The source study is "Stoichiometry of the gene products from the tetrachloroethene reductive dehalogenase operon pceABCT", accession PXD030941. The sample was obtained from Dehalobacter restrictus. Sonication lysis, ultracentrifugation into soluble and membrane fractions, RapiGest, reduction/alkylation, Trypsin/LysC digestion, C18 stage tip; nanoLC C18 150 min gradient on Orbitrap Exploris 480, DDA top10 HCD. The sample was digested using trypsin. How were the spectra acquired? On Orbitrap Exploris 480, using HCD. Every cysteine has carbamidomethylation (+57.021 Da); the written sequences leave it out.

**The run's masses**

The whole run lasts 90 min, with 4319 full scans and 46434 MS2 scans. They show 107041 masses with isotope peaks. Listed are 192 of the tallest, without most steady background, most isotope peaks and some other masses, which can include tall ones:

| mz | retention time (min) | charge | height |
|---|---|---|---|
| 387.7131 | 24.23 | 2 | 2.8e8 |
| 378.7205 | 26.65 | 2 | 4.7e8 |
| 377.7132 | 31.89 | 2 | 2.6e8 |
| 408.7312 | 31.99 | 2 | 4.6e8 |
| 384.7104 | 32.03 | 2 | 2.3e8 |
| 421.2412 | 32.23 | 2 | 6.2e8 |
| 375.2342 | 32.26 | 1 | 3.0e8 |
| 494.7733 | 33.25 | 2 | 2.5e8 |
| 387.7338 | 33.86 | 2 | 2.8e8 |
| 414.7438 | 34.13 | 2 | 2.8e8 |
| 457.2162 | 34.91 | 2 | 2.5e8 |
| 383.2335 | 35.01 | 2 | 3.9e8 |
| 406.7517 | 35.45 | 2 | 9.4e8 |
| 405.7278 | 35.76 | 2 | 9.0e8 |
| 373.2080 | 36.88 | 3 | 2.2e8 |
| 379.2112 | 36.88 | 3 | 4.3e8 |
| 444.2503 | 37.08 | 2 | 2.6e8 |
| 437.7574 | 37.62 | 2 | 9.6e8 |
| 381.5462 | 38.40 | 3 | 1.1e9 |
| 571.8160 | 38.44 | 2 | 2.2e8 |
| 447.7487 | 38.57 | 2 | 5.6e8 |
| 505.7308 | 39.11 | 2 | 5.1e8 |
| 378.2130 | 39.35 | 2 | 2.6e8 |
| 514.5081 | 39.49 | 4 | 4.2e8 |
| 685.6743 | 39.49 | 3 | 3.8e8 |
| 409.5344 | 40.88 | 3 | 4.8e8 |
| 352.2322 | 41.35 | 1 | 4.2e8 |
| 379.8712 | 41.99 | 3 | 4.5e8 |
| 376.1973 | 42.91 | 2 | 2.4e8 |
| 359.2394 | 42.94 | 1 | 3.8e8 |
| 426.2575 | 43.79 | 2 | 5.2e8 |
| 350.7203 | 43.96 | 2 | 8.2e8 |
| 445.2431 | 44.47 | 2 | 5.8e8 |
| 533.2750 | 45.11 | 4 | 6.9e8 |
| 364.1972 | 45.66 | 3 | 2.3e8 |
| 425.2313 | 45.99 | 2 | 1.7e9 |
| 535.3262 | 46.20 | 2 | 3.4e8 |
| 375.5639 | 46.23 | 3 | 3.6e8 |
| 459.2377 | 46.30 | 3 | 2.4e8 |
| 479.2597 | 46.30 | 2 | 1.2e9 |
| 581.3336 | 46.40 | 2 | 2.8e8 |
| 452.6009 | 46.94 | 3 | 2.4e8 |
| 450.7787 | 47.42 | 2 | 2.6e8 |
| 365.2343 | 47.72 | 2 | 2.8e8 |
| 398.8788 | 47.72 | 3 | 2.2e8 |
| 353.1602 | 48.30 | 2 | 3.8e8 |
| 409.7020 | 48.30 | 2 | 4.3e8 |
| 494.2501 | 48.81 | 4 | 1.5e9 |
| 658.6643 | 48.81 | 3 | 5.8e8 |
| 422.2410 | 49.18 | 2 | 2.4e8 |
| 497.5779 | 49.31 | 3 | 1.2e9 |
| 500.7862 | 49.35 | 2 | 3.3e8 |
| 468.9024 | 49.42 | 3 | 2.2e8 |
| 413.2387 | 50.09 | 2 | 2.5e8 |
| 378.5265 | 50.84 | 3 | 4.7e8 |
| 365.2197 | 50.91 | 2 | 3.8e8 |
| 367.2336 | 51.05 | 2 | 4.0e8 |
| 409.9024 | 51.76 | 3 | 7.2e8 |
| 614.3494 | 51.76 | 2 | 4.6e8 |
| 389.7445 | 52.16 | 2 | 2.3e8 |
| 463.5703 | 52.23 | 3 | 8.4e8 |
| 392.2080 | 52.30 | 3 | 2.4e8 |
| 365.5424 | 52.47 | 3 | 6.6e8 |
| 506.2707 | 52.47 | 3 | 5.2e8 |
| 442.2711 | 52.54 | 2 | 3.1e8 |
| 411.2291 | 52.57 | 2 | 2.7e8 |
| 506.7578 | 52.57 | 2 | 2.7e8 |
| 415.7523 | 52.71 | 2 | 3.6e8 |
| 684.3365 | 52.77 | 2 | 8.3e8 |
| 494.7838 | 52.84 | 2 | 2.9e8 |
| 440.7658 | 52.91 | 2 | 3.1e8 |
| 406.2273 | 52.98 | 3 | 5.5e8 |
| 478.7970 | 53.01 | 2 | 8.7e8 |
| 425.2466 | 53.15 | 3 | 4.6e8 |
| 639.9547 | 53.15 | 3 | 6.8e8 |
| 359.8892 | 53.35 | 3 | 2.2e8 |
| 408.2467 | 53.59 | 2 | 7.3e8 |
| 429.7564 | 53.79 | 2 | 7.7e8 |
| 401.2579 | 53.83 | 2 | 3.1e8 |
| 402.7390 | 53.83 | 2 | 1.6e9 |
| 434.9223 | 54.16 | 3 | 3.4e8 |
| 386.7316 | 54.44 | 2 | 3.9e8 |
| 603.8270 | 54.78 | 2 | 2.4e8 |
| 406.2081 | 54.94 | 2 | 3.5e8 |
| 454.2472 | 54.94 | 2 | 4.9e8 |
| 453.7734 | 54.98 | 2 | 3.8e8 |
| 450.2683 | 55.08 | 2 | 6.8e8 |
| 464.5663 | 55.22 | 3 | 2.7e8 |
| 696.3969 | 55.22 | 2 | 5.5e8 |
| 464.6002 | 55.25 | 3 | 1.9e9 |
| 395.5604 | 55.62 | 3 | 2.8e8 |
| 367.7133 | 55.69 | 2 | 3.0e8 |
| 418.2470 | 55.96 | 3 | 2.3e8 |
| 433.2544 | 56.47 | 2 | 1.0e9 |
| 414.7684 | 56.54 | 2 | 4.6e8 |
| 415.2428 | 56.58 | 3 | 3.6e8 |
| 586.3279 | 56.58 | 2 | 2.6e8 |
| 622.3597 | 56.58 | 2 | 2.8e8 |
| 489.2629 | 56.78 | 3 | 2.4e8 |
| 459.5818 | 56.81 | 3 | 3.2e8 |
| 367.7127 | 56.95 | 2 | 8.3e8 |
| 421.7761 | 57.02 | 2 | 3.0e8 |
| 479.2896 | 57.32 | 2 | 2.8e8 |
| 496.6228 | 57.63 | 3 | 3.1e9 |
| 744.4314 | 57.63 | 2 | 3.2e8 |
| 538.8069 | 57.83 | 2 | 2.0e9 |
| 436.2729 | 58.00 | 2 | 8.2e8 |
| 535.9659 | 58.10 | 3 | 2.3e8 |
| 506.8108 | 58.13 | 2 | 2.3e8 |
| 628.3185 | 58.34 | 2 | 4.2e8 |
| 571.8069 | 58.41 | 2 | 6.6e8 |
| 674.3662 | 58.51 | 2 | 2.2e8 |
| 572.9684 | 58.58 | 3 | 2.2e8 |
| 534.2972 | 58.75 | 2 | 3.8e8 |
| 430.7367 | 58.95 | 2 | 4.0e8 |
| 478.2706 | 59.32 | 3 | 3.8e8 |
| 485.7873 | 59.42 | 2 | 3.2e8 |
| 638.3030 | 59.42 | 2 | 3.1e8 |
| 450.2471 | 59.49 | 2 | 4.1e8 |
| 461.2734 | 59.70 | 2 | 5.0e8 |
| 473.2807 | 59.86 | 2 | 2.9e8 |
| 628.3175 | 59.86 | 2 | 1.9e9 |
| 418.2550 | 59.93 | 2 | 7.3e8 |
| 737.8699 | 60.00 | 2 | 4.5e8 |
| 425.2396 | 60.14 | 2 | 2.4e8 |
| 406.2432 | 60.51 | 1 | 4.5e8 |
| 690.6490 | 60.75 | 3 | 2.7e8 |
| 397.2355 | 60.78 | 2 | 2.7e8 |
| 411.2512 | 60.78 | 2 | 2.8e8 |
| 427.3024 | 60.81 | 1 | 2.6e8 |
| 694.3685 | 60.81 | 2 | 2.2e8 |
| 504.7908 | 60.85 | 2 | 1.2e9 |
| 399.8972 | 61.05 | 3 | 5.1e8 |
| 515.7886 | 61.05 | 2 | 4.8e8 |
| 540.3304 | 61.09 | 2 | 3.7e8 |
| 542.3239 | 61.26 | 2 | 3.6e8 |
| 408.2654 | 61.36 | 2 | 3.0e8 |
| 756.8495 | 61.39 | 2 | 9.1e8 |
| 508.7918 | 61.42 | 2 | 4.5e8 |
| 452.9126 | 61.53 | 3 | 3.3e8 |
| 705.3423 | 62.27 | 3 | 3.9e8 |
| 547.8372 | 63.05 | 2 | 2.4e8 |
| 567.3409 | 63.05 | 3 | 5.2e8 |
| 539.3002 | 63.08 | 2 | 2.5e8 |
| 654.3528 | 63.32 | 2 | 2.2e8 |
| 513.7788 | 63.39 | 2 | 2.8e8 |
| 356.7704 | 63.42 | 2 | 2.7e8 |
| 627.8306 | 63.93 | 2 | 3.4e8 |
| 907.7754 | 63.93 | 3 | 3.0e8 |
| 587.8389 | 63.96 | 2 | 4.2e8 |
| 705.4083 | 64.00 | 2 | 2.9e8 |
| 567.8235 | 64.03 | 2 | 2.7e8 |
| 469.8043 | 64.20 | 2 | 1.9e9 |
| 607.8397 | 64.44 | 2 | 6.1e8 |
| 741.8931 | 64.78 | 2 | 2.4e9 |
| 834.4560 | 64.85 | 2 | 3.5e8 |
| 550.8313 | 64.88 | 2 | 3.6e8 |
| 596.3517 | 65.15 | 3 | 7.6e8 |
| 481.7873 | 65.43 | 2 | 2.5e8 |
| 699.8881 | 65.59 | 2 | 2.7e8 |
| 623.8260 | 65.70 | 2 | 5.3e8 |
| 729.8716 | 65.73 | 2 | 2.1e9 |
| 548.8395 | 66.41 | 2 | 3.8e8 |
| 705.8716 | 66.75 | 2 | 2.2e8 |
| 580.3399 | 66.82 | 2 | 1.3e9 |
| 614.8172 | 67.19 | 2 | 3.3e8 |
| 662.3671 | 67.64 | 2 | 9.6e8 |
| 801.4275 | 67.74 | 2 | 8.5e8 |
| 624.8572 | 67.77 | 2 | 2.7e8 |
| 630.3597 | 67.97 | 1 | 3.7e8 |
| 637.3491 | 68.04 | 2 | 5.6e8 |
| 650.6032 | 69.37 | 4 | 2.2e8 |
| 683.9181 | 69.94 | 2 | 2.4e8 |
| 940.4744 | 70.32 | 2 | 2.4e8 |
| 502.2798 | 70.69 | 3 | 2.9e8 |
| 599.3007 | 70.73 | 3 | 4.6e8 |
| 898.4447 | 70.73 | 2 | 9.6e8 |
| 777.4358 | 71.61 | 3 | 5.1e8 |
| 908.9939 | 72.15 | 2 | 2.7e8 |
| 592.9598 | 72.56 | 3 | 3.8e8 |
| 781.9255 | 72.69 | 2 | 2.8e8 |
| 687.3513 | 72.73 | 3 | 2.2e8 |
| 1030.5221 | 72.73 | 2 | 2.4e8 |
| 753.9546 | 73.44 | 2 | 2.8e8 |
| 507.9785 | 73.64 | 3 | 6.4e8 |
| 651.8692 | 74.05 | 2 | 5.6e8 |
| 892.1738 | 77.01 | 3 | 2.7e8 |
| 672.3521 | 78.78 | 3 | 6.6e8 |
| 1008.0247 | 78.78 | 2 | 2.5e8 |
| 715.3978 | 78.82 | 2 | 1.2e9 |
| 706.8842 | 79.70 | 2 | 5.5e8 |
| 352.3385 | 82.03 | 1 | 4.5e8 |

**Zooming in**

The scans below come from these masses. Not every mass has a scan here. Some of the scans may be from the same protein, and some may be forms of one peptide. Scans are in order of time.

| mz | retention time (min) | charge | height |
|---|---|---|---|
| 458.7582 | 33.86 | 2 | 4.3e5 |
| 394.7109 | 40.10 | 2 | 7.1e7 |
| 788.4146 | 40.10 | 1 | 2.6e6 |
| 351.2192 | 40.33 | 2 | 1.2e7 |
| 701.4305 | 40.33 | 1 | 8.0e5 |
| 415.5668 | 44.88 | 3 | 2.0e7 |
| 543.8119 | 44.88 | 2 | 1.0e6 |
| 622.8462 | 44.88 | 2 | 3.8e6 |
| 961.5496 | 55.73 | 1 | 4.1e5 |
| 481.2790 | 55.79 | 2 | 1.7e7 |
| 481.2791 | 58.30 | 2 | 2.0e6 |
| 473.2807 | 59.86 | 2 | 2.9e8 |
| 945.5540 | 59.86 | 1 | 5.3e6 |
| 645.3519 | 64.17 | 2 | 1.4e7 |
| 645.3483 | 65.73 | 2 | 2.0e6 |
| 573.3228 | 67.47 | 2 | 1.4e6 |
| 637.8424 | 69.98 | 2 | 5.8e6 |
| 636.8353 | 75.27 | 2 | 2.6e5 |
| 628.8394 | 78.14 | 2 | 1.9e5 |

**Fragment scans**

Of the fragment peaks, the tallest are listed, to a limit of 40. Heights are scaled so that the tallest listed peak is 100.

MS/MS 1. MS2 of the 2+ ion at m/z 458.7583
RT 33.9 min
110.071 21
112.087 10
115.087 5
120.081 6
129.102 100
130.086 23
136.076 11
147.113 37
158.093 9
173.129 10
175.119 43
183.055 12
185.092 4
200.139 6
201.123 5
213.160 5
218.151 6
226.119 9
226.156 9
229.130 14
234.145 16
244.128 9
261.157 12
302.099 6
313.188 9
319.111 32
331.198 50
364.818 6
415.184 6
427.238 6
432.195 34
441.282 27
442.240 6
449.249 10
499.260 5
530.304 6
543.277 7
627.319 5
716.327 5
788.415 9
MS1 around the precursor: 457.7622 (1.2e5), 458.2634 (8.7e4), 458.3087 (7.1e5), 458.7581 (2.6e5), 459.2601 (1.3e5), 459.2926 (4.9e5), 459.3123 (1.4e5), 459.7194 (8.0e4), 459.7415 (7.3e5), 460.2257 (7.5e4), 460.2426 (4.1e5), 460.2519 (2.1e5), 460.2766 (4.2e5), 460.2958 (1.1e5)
Labelled peaks: y_1 +K (147.113) | y_2 +N (261.157) | y_7 (788.415) | b_2 +KD (244.128) | b_5 +DAL (543.277) | y_1-H2O (129.102) | y_1-NH3 (130.086) | b_2-H2O (226.119)
Possible peptides:
- KDDALINK | 99%
From: Nicotinate-nucleotide--dimethylbenzimidazole phosphoribosyltransferase (cobT, A0A857DIK5)

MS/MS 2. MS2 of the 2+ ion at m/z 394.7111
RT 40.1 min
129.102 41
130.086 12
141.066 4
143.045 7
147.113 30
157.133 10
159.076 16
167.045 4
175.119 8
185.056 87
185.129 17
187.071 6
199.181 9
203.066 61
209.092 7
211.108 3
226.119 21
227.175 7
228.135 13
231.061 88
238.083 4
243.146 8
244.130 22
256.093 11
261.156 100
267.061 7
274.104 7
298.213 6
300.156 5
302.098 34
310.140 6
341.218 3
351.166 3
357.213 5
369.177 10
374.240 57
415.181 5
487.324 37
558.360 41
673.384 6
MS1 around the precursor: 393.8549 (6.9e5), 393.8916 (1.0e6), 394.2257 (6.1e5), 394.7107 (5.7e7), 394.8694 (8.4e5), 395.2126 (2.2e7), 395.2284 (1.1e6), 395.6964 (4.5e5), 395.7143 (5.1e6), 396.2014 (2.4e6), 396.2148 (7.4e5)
Against scan 1, this peptide measures about 128.09 Da lighter. Recurring here: scan 1's y_1 and y_2. Moved by the same mass: scan 1's b_5 to 415.181 (b_4 here).
Labelled peaks: y_1 +K (147.113) | y_2 +N (261.156) | y_3 +I (374.240) | y_4 +L (487.324) | y_5 +A (558.360) | y_6 +D (673.384) | b_2 +DD (231.061) | b_3 +A (302.098) | b_4 +L (415.181) | y_1-H2O (129.102) | y_1-NH3 (130.086) | y_2-H2O (243.146) | y_2-NH3 (244.130) | y_3-NH3 (357.213) | a_2 (203.066) | a_3 (274.104) | internal AL-CO (157.133) | internal DA-CO (159.076) | internal AL (185.129) | internal DA (187.071) | internal LI-CO (199.181) | internal LI (227.175) | internal IN (228.135) | internal ALI (298.213) | internal DAL (300.156) | internal LIN (341.218)
Possible peptides:
- DDALINK | 99%
From: Nicotinate-nucleotide--dimethylbenzimidazole phosphoribosyltransferase (cobT, A0A857DIK5)

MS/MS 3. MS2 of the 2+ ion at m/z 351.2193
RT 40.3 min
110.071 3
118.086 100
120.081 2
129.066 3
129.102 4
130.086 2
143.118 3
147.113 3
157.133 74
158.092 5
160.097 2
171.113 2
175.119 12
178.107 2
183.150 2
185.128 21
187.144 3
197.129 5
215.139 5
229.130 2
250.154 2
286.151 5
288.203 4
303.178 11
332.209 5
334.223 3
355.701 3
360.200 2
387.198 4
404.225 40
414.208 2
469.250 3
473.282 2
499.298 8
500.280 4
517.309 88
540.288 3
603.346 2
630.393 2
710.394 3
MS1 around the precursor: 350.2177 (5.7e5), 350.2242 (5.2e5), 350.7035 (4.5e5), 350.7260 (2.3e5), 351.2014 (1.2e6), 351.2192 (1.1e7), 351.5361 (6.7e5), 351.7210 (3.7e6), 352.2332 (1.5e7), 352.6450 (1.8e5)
Labelled peaks: y_1 +R (175.119) | y_3 +GA (303.178) | y_4 +T (404.225) | y_5 +L (517.309) | y_6 +I (630.393) | b_2 +AI (185.128) | y_1-NH3 (158.092) | y_2-NH3 (229.130) | y_3-NH3 (286.151) | y_4-NH3 (387.198) | y_5-H2O (499.298) | y_5-NH3 (500.280) | y_5-H2O²⁺ (250.154) | a_2 (157.133) | internal GA (129.066) | internal LT-CO (187.144) | internal LT-H2O (197.129) | internal LT (215.139)
Possible peptides:
- AILTGAR | 99%
From: Nicotinate-nucleotide--dimethylbenzimidazole phosphoribosyltransferase (cobT, A0A857DIK5)

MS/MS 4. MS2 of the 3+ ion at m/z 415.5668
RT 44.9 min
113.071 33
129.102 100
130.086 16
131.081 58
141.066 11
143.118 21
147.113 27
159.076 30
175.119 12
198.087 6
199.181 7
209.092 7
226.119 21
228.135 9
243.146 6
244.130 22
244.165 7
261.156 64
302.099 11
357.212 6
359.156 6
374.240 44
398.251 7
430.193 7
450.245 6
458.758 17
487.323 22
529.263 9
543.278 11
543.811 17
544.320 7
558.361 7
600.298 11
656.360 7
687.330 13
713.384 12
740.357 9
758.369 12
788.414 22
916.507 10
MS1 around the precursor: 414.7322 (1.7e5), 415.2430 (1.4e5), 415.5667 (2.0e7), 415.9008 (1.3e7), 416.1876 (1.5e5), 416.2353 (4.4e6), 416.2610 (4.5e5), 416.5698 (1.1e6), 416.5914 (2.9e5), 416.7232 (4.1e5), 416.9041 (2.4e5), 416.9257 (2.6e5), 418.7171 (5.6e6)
Relative to scan 1, the neutral mass is about 328.18 Da heavier. Recurring here: that scan's y_1, y_2 and y_7.
Labelled peaks: y_1 +K (147.113) | y_2 +N (261.156) | y_2²⁺ (131.081) | y_3 +I (374.240) | y_4 +L (487.323) | y_4²⁺ (244.165) | y_5 +A (558.361) | y_7 +DD (788.414) | y_8 +K (916.507) | y_8²⁺ (458.758) | y_10²⁺ +GL (543.811) | b_2 +GT (159.076) | b_7 (687.330) | b_8 +A (758.369) | y_1-H2O (129.102) | y_1-NH3 (130.086) | y_2-H2O (243.146) | y_2-NH3 (244.130) | y_3-NH3 (357.212) | y_6-NH3 (656.360) | y_8-NH3²⁺ (450.245) | b_2-H2O (141.066) | b_3-H2O (198.087) | b_8-H2O (740.357) | internal IN (228.135) | internal DDA (302.099) | internal KDD (359.156) | internal KDDA (430.193)
Possible peptides:
- GTGLKDDALINK | 99%
From: Nicotinate-nucleotide--dimethylbenzimidazole phosphoribosyltransferase (cobT, A0A857DIK5)

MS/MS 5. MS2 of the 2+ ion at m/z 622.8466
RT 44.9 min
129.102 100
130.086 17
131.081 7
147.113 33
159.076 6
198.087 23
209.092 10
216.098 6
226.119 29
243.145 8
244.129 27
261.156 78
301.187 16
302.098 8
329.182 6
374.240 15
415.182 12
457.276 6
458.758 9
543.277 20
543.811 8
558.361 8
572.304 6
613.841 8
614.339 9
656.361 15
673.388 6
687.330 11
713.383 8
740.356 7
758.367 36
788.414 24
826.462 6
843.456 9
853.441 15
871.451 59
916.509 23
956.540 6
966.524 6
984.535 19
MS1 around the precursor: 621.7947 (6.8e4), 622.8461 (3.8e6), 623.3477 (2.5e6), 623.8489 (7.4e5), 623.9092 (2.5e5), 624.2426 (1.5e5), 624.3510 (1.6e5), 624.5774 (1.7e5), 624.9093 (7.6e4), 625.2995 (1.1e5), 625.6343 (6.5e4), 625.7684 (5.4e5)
The same neutral mass as scan 4, at another charge and at about the same time. Recurring here: scan 4's y_1, y_2, y_3, y_5, y_7, y_8, y_8²⁺ and y_10²⁺.
Labelled peaks: y_1 +K (147.113) | y_2 +N (261.156) | y_3 +I (374.240) | y_5 +AL (558.361) | y_6 +D (673.388) | y_7 +D (788.414) | y_8 +K (916.509) | y_8²⁺ (458.758) | y_10²⁺ +GL (543.811) | b_2 +GT (159.076) | b_3 +G (216.098) | b_4 +L (329.182) | b_5 +K (457.276) | b_6 +D (572.304) | b_7 +D (687.330) | b_8 +A (758.367) | b_9 +L (871.451) | b_10 +I (984.535) | y_1-H2O (129.102) | y_1-NH3 (130.086) | y_2-H2O (243.145) | y_2-NH3 (244.129) | y_6-NH3 (656.361) | b_3-H2O (198.087) | b_8-H2O (740.356) | b_9-H2O (853.441) | b_10-H2O (966.524) | a_2 (131.081) | a_4 (301.187) | a_9 (843.456) | a_10 (956.540) | prec-H2O²⁺ (613.841) | internal DDA (302.098) | internal DDAL (415.182) | prec-H2O²⁺ isotope (614.339)
Possible peptides:
- GTGLKDDALINK | 99%
From: Nicotinate-nucleotide--dimethylbenzimidazole phosphoribosyltransferase (cobT, A0A857DIK5)

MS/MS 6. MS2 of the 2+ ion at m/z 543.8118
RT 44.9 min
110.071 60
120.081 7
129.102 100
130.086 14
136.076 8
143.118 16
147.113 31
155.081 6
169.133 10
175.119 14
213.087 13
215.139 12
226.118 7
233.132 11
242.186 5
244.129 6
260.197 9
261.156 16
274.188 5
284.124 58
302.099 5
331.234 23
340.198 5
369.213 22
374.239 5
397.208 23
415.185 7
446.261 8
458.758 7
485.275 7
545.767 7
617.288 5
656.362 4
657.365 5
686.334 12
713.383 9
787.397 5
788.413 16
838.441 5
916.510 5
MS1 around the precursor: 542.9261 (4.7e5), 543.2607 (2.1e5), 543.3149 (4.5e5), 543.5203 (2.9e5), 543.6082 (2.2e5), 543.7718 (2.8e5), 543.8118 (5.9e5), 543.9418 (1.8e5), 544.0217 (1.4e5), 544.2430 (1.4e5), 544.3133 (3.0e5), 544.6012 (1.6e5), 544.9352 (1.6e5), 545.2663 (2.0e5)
Against scan 4, this peptide measures about 158.07 Da lighter. The two peak together, so the shorter may have broken off the longer in the ion source. Shared peaks include that scan's y_1, y_2, y_3, y_7, y_8 and y_8²⁺.
Labelled peaks: y_1 +K (147.113) | y_2 +N (261.156) | y_3 +I (374.239) | y_7 (788.413) | y_8 +K (916.510) | y_8²⁺ (458.758) | b_7 (713.383) | y_1-H2O (129.102) | y_1-NH3 (130.086) | y_2-NH3 (244.129) | y_6-NH3 (656.362) | b_4-NH3 (397.208) | a_2 (143.118) | internal DDA (302.099) | internal DDAL (415.185)
Possible peptides:
- GLKDDALINK | 99%
From: Nicotinate-nucleotide--dimethylbenzimidazole phosphoribosyltransferase (cobT, A0A857DIK5)

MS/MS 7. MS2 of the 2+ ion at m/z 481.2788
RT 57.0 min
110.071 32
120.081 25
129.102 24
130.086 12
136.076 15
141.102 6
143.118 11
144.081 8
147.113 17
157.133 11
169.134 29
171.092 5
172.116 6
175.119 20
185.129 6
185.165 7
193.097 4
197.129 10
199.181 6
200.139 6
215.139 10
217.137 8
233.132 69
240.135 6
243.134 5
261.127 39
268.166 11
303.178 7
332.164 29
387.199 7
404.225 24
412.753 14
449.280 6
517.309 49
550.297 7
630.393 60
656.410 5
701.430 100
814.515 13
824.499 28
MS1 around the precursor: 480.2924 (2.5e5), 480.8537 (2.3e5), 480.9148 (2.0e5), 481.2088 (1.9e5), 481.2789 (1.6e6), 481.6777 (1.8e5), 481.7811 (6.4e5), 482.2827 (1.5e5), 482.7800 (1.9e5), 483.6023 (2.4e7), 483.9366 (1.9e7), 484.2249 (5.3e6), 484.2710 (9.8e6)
Compared with scan 3, this peptide measures about 260.12 Da heavier. Recurring here: that scan's y_1, y_3, y_4, y_5 and y_6.
Labelled peaks: y_1 +R (175.119) | y_3 +GA (303.178) | y_4 +T (404.225) | y_5 +L (517.309) | y_6 +I (630.393) | y_7 +A (701.430) | y_8 +L (814.515) | b_2 +M(ox)L (261.127) | b_3 +A (332.164) | y_4-NH3 (387.199) | b_2-CH4SO (197.129) | b_3-CH4SO (268.166) | a_2 (233.132) | prec-CH4SO²⁺ (449.280) | internal LA-CO (157.133) | internal LA (185.129) | internal LT (215.139)
Possible peptides:
- M(ox)LAILTGAR | 99%
From: Nicotinate-nucleotide--dimethylbenzimidazole phosphoribosyltransferase (cobT, A0A857DIK5)

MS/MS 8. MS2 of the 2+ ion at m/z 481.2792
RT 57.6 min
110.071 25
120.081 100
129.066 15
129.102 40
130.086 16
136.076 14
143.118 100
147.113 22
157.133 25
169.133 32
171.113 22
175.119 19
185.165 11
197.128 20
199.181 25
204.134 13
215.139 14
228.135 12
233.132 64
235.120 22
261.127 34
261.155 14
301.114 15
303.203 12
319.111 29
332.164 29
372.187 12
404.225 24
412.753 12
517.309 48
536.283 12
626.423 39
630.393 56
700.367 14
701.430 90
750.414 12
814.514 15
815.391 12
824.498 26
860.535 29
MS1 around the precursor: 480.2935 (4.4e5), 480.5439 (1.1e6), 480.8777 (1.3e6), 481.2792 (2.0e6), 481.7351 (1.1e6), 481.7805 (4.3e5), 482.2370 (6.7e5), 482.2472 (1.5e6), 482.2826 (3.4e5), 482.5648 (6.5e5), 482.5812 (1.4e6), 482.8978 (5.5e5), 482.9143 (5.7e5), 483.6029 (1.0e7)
The same precursor as scan 7. The peaks in common include scan 7's b_2, b_3, y_1, y_4, y_5, y_6, y_7 and y_8.
Labelled peaks: y_1 +R (175.119) | y_4 +TGA (404.225) | y_5 +L (517.309) | y_6 +I (630.393) | y_7 +A (701.430) | y_8 +L (814.514) | b_2 +M(ox)L (261.127) | b_3 +A (332.164) | b_2-CH4SO (197.128) | a_2 (233.132)
Possible peptides:
- M(ox)LAILTGAR | 99%
From: Nicotinate-nucleotide--dimethylbenzimidazole phosphoribosyltransferase (cobT, A0A857DIK5)

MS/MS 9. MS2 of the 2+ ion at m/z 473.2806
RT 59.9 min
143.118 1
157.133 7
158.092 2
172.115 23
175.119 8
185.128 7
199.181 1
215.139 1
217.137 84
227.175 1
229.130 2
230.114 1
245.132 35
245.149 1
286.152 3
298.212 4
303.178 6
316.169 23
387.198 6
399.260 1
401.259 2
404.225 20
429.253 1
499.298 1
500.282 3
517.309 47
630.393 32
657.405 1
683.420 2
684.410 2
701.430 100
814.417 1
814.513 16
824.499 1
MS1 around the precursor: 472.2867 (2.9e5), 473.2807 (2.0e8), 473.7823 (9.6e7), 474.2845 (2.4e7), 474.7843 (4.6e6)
Relative to scan 7, this peptide measures about 16.00 Da lighter. Shared peaks include that scan's y_1, y_3, y_4, y_5, y_6, y_7 and y_8. Shifted by that mass: that scan's b_2 to 245.132, b_3 to 316.169.
Labelled peaks: y_1 +R (175.119) | y_3 +GA (303.178) | y_4 +T (404.225) | y_5 +L (517.309) | y_6 +I (630.393) | y_7 +A (701.430) | y_8 +L (814.513) | b_2 +ML (245.132) | b_3 +A (316.169) | b_4 +I (429.253) | y_1-NH3 (158.092) | y_2-NH3 (229.130) | y_3-NH3 (286.152) | y_4-NH3 (387.198) | y_5-H2O (499.298) | y_5-NH3 (500.282) | y_7-H2O (683.420) | y_7-NH3 (684.410) | a_2 (217.137) | a_4 (401.259) | internal LA-CO (157.133) | internal LA (185.128) | internal IL-CO (199.181) | internal LT (215.139) | internal IL (227.175) | internal TGA (230.114) | internal LAI (298.212) | internal AILT (399.260)
Possible peptides:
- MLAILTGAR | 99%
From: Nicotinate-nucleotide--dimethylbenzimidazole phosphoribosyltransferase (cobT, A0A857DIK5)

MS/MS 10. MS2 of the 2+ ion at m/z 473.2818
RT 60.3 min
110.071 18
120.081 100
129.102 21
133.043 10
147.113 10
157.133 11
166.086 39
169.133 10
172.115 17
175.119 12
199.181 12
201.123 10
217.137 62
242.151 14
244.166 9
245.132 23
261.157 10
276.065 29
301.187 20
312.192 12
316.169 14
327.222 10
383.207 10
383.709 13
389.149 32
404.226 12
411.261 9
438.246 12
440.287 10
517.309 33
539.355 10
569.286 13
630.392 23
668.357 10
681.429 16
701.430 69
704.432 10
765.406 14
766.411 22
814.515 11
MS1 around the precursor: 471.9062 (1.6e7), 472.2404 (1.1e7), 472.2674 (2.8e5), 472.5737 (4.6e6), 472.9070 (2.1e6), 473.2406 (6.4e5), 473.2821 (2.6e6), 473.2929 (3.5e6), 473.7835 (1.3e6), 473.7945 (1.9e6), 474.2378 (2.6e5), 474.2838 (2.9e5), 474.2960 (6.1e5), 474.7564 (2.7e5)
The same precursor as scan 9 and at about the same time. Recurring here: that scan's b_2, b_3, y_1, y_4, y_5, y_6, y_7 and y_8.
Labelled peaks: y_1 +R (175.119) | y_4 +TGA (404.226) | y_5 +L (517.309) | y_6 +I (630.392) | y_7 +A (701.430) | y_8 +L (814.515) | b_2 +ML (245.132) | b_3 +A (316.169) | a_2 (217.137)
Possible peptides:
- MLAILTGAR | 99%
From: Nicotinate-nucleotide--dimethylbenzimidazole phosphoribosyltransferase (cobT, A0A857DIK5)

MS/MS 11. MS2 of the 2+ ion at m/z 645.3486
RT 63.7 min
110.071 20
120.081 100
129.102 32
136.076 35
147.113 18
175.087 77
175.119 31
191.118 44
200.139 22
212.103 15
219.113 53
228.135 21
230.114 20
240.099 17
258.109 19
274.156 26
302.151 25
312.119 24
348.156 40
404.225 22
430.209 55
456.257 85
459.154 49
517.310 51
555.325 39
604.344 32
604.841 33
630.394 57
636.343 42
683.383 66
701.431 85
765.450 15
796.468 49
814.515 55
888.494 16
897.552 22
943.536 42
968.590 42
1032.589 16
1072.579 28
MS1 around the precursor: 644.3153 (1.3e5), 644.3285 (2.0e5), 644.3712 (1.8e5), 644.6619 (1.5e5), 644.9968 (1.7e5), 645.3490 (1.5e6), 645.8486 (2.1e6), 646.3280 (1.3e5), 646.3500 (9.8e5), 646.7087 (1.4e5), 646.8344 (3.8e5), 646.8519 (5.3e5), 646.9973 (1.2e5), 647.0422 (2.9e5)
Against scan 8, the neutral mass is about 328.14 Da heavier. Shared peaks include that scan's y_1, y_4, y_5, y_6, y_7 and y_8.
Labelled peaks: y_1 +R (175.119) | y_4 +TGA (404.225) | y_5 +L (517.310) | y_6 +I (630.394) | y_7 +A (701.431) | y_8 +L (814.515) | y_10 +AM(ox) (1032.589) | b_2 +QE (258.109) | y_9-CH4SO (897.552) | y_9-H2O (943.536) | y_10-CH4SO (968.590) | b_2-H2O (240.099) | b_3-NH3 (312.119) | b_4-NH3 (459.154) | a_2 (230.114) | prec-H2O²⁺ (636.343)
Possible peptides:
- QEAM(ox)LAILTGAR | 99%
From: Nicotinate-nucleotide--dimethylbenzimidazole phosphoribosyltransferase (cobT, A0A857DIK5)

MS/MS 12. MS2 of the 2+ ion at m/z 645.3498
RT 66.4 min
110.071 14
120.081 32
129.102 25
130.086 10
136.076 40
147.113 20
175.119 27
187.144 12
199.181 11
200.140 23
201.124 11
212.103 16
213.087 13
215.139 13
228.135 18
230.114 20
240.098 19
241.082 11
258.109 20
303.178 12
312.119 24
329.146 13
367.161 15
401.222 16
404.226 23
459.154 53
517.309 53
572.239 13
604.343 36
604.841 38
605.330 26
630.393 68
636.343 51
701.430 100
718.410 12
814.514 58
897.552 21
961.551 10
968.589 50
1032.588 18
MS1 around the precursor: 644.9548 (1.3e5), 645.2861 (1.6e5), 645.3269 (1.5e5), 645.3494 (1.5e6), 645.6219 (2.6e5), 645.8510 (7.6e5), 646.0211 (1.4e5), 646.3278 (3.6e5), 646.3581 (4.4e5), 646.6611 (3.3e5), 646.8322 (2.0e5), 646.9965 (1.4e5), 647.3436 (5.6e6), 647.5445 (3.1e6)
Same precursor as scan 11, but 3 min later. Shared peaks include scan 11's b_2, y_1, y_4, y_5, y_6, y_7, y_8 and y_10.
Labelled peaks: y_1 +R (175.119) | y_3 +GA (303.178) | y_4 +T (404.226) | y_5 +L (517.309) | y_6 +I (630.393) | y_7 +A (701.430) | y_8 +L (814.514) | y_9 +M(ox) (961.551) | y_10 +A (1032.588) | b_2 +QE (258.109) | b_3 +A (329.146) | y_9-CH4SO (897.552) | y_10-CH4SO (968.589) | b_2-H2O (240.098) | b_2-NH3 (241.082) | b_3-NH3 (312.119) | b_4-NH3 (459.154) | b_5-NH3 (572.239) | a_2 (230.114) | prec-H2O²⁺ (636.343) | internal LT-CO (187.144) | internal LT (215.139)
Possible peptides:
- QEAM(ox)LAILTGAR | 99%
From: Nicotinate-nucleotide--dimethylbenzimidazole phosphoribosyltransferase (cobT, A0A857DIK5)

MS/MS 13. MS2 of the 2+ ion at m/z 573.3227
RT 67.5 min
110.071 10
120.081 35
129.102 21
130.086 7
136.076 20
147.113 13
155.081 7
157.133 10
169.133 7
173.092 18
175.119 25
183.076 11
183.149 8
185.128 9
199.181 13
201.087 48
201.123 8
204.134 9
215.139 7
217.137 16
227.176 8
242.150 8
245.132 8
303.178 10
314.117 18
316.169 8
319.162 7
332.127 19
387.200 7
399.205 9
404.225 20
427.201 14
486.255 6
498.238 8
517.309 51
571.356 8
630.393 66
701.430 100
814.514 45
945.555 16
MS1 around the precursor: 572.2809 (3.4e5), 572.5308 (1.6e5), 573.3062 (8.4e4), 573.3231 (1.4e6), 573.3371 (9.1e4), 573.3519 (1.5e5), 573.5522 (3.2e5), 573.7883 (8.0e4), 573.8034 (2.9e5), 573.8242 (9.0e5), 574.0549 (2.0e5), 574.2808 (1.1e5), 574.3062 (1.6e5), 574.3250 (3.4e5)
Relative to scan 10, this peptide measures about 200.08 Da heavier. Shared peaks include that scan's y_1, y_4, y_5, y_6, y_7 and y_8.
Labelled peaks: y_1 +R (175.119) | y_3 +GA (303.178) | y_4 +T (404.225) | y_5 +L (517.309) | y_6 +I (630.393) | y_7 +A (701.430) | y_8 +L (814.514) | y_9 +M (945.555) | b_2 +EA (201.087) | b_3 +M (332.127) | y_4-NH3 (387.200) | b_2-H2O (183.076) | b_3-H2O (314.117) | b_4-H2O (427.201) | b_5-H2O (498.238) | a_2 (173.092) | internal LA-CO (157.133) | internal LA (185.128) | internal IL-CO (199.181) | internal LT (215.139) | internal ML-CO (217.137) | internal IL (227.176) | internal ML (245.132) | internal AML (316.169)
Possible peptides:
- EAMLAILTGAR | 99%
From: Nicotinate-nucleotide--dimethylbenzimidazole phosphoribosyltransferase (cobT, A0A857DIK5)

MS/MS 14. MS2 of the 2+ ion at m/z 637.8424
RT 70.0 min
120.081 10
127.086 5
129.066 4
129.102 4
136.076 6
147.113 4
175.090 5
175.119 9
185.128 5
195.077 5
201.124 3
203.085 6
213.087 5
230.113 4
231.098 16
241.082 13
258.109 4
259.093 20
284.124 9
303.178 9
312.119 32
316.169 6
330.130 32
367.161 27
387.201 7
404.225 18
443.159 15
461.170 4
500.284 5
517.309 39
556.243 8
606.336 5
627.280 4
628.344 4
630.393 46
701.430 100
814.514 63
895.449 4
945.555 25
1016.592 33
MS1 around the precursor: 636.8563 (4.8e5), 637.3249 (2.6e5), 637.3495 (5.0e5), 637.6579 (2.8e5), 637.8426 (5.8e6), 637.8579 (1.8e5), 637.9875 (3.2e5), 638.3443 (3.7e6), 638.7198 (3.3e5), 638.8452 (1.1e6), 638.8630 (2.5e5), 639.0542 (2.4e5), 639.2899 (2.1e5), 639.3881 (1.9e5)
Relative to scan 11, the neutral mass is about 15.01 Da lighter. Recurring here: scan 11's y_1, y_4, y_5, y_6, y_7 and y_8.
Labelled peaks: y_1 +R (175.119) | y_3 +GA (303.178) | y_4 +T (404.225) | y_5 +L (517.309) | y_6 +I (630.393) | y_7 +A (701.430) | y_8 +L (814.514) | y_9 +M (945.555) | y_10 +A (1016.592) | b_2 +Q(deam)E (259.093) | b_3 +A (330.130) | b_4 +M (461.170) | y_4-NH3 (387.201) | y_5-NH3 (500.284) | b_2-H2O (241.082) | b_3-H2O (312.119) | b_4-H2O (443.159) | b_5-H2O (556.243) | b_6-H2O (627.280) | a_2 (231.098) | internal GA (129.066) | internal AM-CO (175.090) | internal LA (185.128) | internal AM (203.085) | internal TGA (230.113) | internal AML (316.169)
Possible peptides:
- Q(deam)EAMLAILTGAR | 99%
From: Nicotinate-nucleotide--dimethylbenzimidazole phosphoribosyltransferase (cobT, A0A857DIK5)

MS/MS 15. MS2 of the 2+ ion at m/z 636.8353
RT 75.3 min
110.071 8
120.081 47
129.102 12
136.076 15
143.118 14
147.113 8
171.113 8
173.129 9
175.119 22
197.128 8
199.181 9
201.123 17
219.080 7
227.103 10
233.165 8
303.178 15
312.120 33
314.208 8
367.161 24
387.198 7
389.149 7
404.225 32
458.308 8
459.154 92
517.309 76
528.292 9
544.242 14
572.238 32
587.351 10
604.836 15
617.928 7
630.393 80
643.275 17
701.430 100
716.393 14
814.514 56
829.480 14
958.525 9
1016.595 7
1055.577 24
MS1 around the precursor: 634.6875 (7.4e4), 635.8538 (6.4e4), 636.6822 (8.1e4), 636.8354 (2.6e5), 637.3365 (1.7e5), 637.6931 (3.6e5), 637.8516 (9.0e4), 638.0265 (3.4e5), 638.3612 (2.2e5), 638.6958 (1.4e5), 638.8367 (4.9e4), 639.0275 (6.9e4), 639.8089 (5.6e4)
Against scan 11, this peptide measures about 17.03 Da lighter. Shared peaks include that scan's y_1, y_4, y_5, y_6, y_7 and y_8.
Labelled peaks: y_1 +R (175.119) | y_3 +GA (303.178) | y_4 +T (404.225) | y_5 +L (517.309) | y_6 +I (630.393) | y_7 +A (701.430) | y_8 +L (814.514) | b_3 +(pyro)-QEA (312.120) | b_4 +M(ox) (459.154) | b_5 +L (572.238) | b_6 +A (643.275) | y_4-NH3 (387.198) | a_5 (544.242) | prec-CH4SO²⁺ (604.836) | internal AM(ox) (219.080)
Possible peptides:
- (pyro)-QEAM(ox)LAILTGAR | 99%
From: Nicotinate-nucleotide--dimethylbenzimidazole phosphoribosyltransferase (cobT, A0A857DIK5)
Likely interfering peptide: SLILVGMAAPELEEIAVR, 3+, precursor 637.69. Ions: b_2 (201.123) | b_3 (314.208) | y_4 (458.308) | y_5 (587.351) | y_6 (716.393) | y_7 (829.480) | y_8 (958.525) | y_9 (1055.577)

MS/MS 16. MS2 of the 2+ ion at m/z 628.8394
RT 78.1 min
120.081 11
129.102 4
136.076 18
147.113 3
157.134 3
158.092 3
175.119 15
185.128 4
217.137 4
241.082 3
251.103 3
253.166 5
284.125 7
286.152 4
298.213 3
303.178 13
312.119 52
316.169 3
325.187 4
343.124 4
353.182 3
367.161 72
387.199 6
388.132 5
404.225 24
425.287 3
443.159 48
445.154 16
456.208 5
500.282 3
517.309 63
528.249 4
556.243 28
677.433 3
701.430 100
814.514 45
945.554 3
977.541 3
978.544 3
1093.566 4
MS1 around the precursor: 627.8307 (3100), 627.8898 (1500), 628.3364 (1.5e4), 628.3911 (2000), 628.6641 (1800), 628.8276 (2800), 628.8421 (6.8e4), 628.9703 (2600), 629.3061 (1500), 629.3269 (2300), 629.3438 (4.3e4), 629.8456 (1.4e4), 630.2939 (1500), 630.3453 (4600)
Against scan 15, this peptide measures about 15.99 Da lighter. Recurring here: that scan's b_3, y_1, y_3, y_4, y_5, y_7 and y_8. Shifted by that mass: scan 15's b_4 to 443.159, b_5 to 556.243.
Labelled peaks: y_1 +R (175.119) | y_3 +GA (303.178) | y_4 +T (404.225) | y_5 +L (517.309) | y_7 +AI (701.430) | y_8 +L (814.514) | y_9 +M (945.554) | b_2 +(pyro)-QE (241.082) | b_3 +A (312.119) | b_4 +M (443.159) | b_5 +L (556.243) | y_1-NH3 (158.092) | y_3-NH3 (286.152) | y_4-NH3 (387.199) | y_5-NH3 (500.282) | a_3 (284.125) | a_5 (528.249) | internal LA-CO (157.134) | internal LA (185.128) | internal LAI (298.213) | internal AML (316.169)
Possible peptides:
- (pyro)-QEAMLAILTGAR | 99%
From: Nicotinate-nucleotide--dimethylbenzimidazole phosphoribosyltransferase (cobT, A0A857DIK5)

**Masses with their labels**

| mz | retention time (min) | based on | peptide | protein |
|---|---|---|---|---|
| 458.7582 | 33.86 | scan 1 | KDDALINK | cobT |
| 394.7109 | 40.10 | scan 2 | DDALINK | cobT |
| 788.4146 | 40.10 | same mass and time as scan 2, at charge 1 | DDALINK | cobT |
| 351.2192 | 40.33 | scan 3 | AILTGAR | cobT |
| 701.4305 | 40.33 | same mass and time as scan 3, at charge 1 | AILTGAR | cobT |
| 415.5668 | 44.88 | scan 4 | GTGLKDDALINK | cobT |
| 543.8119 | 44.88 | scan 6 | GLKDDALINK | cobT |
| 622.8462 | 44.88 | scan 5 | GTGLKDDALINK | cobT |
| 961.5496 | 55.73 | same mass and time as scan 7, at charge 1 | M(ox)LAILTGAR | cobT |
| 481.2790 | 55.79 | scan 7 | M(ox)LAILTGAR | cobT |
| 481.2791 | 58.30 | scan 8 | M(ox)LAILTGAR | cobT |
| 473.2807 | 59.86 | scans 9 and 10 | MLAILTGAR | cobT |
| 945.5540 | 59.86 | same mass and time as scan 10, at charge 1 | MLAILTGAR | cobT |
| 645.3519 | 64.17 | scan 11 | QEAM(ox)LAILTGAR | cobT |
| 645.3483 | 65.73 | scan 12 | QEAM(ox)LAILTGAR | cobT |
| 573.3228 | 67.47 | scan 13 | EAMLAILTGAR | cobT |
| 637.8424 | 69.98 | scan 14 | Q(deam)EAMLAILTGAR | cobT |
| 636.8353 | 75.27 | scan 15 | (pyro)-QEAM(ox)LAILTGAR | cobT |
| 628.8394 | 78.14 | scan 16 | (pyro)-QEAMLAILTGAR | cobT |

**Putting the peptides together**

- Scans 1, 2, 3, 4, 5, 6, 7, 8, 9, 10, 11, 12, 13, 14, 15 and 16: 8 peptides of Nicotinate-nucleotide--dimethylbenzimidazole phosphoribosyltransferase (cobT, A0A857DIK5). These scans cover residues 167-178 and 223-234 of its 372 residues.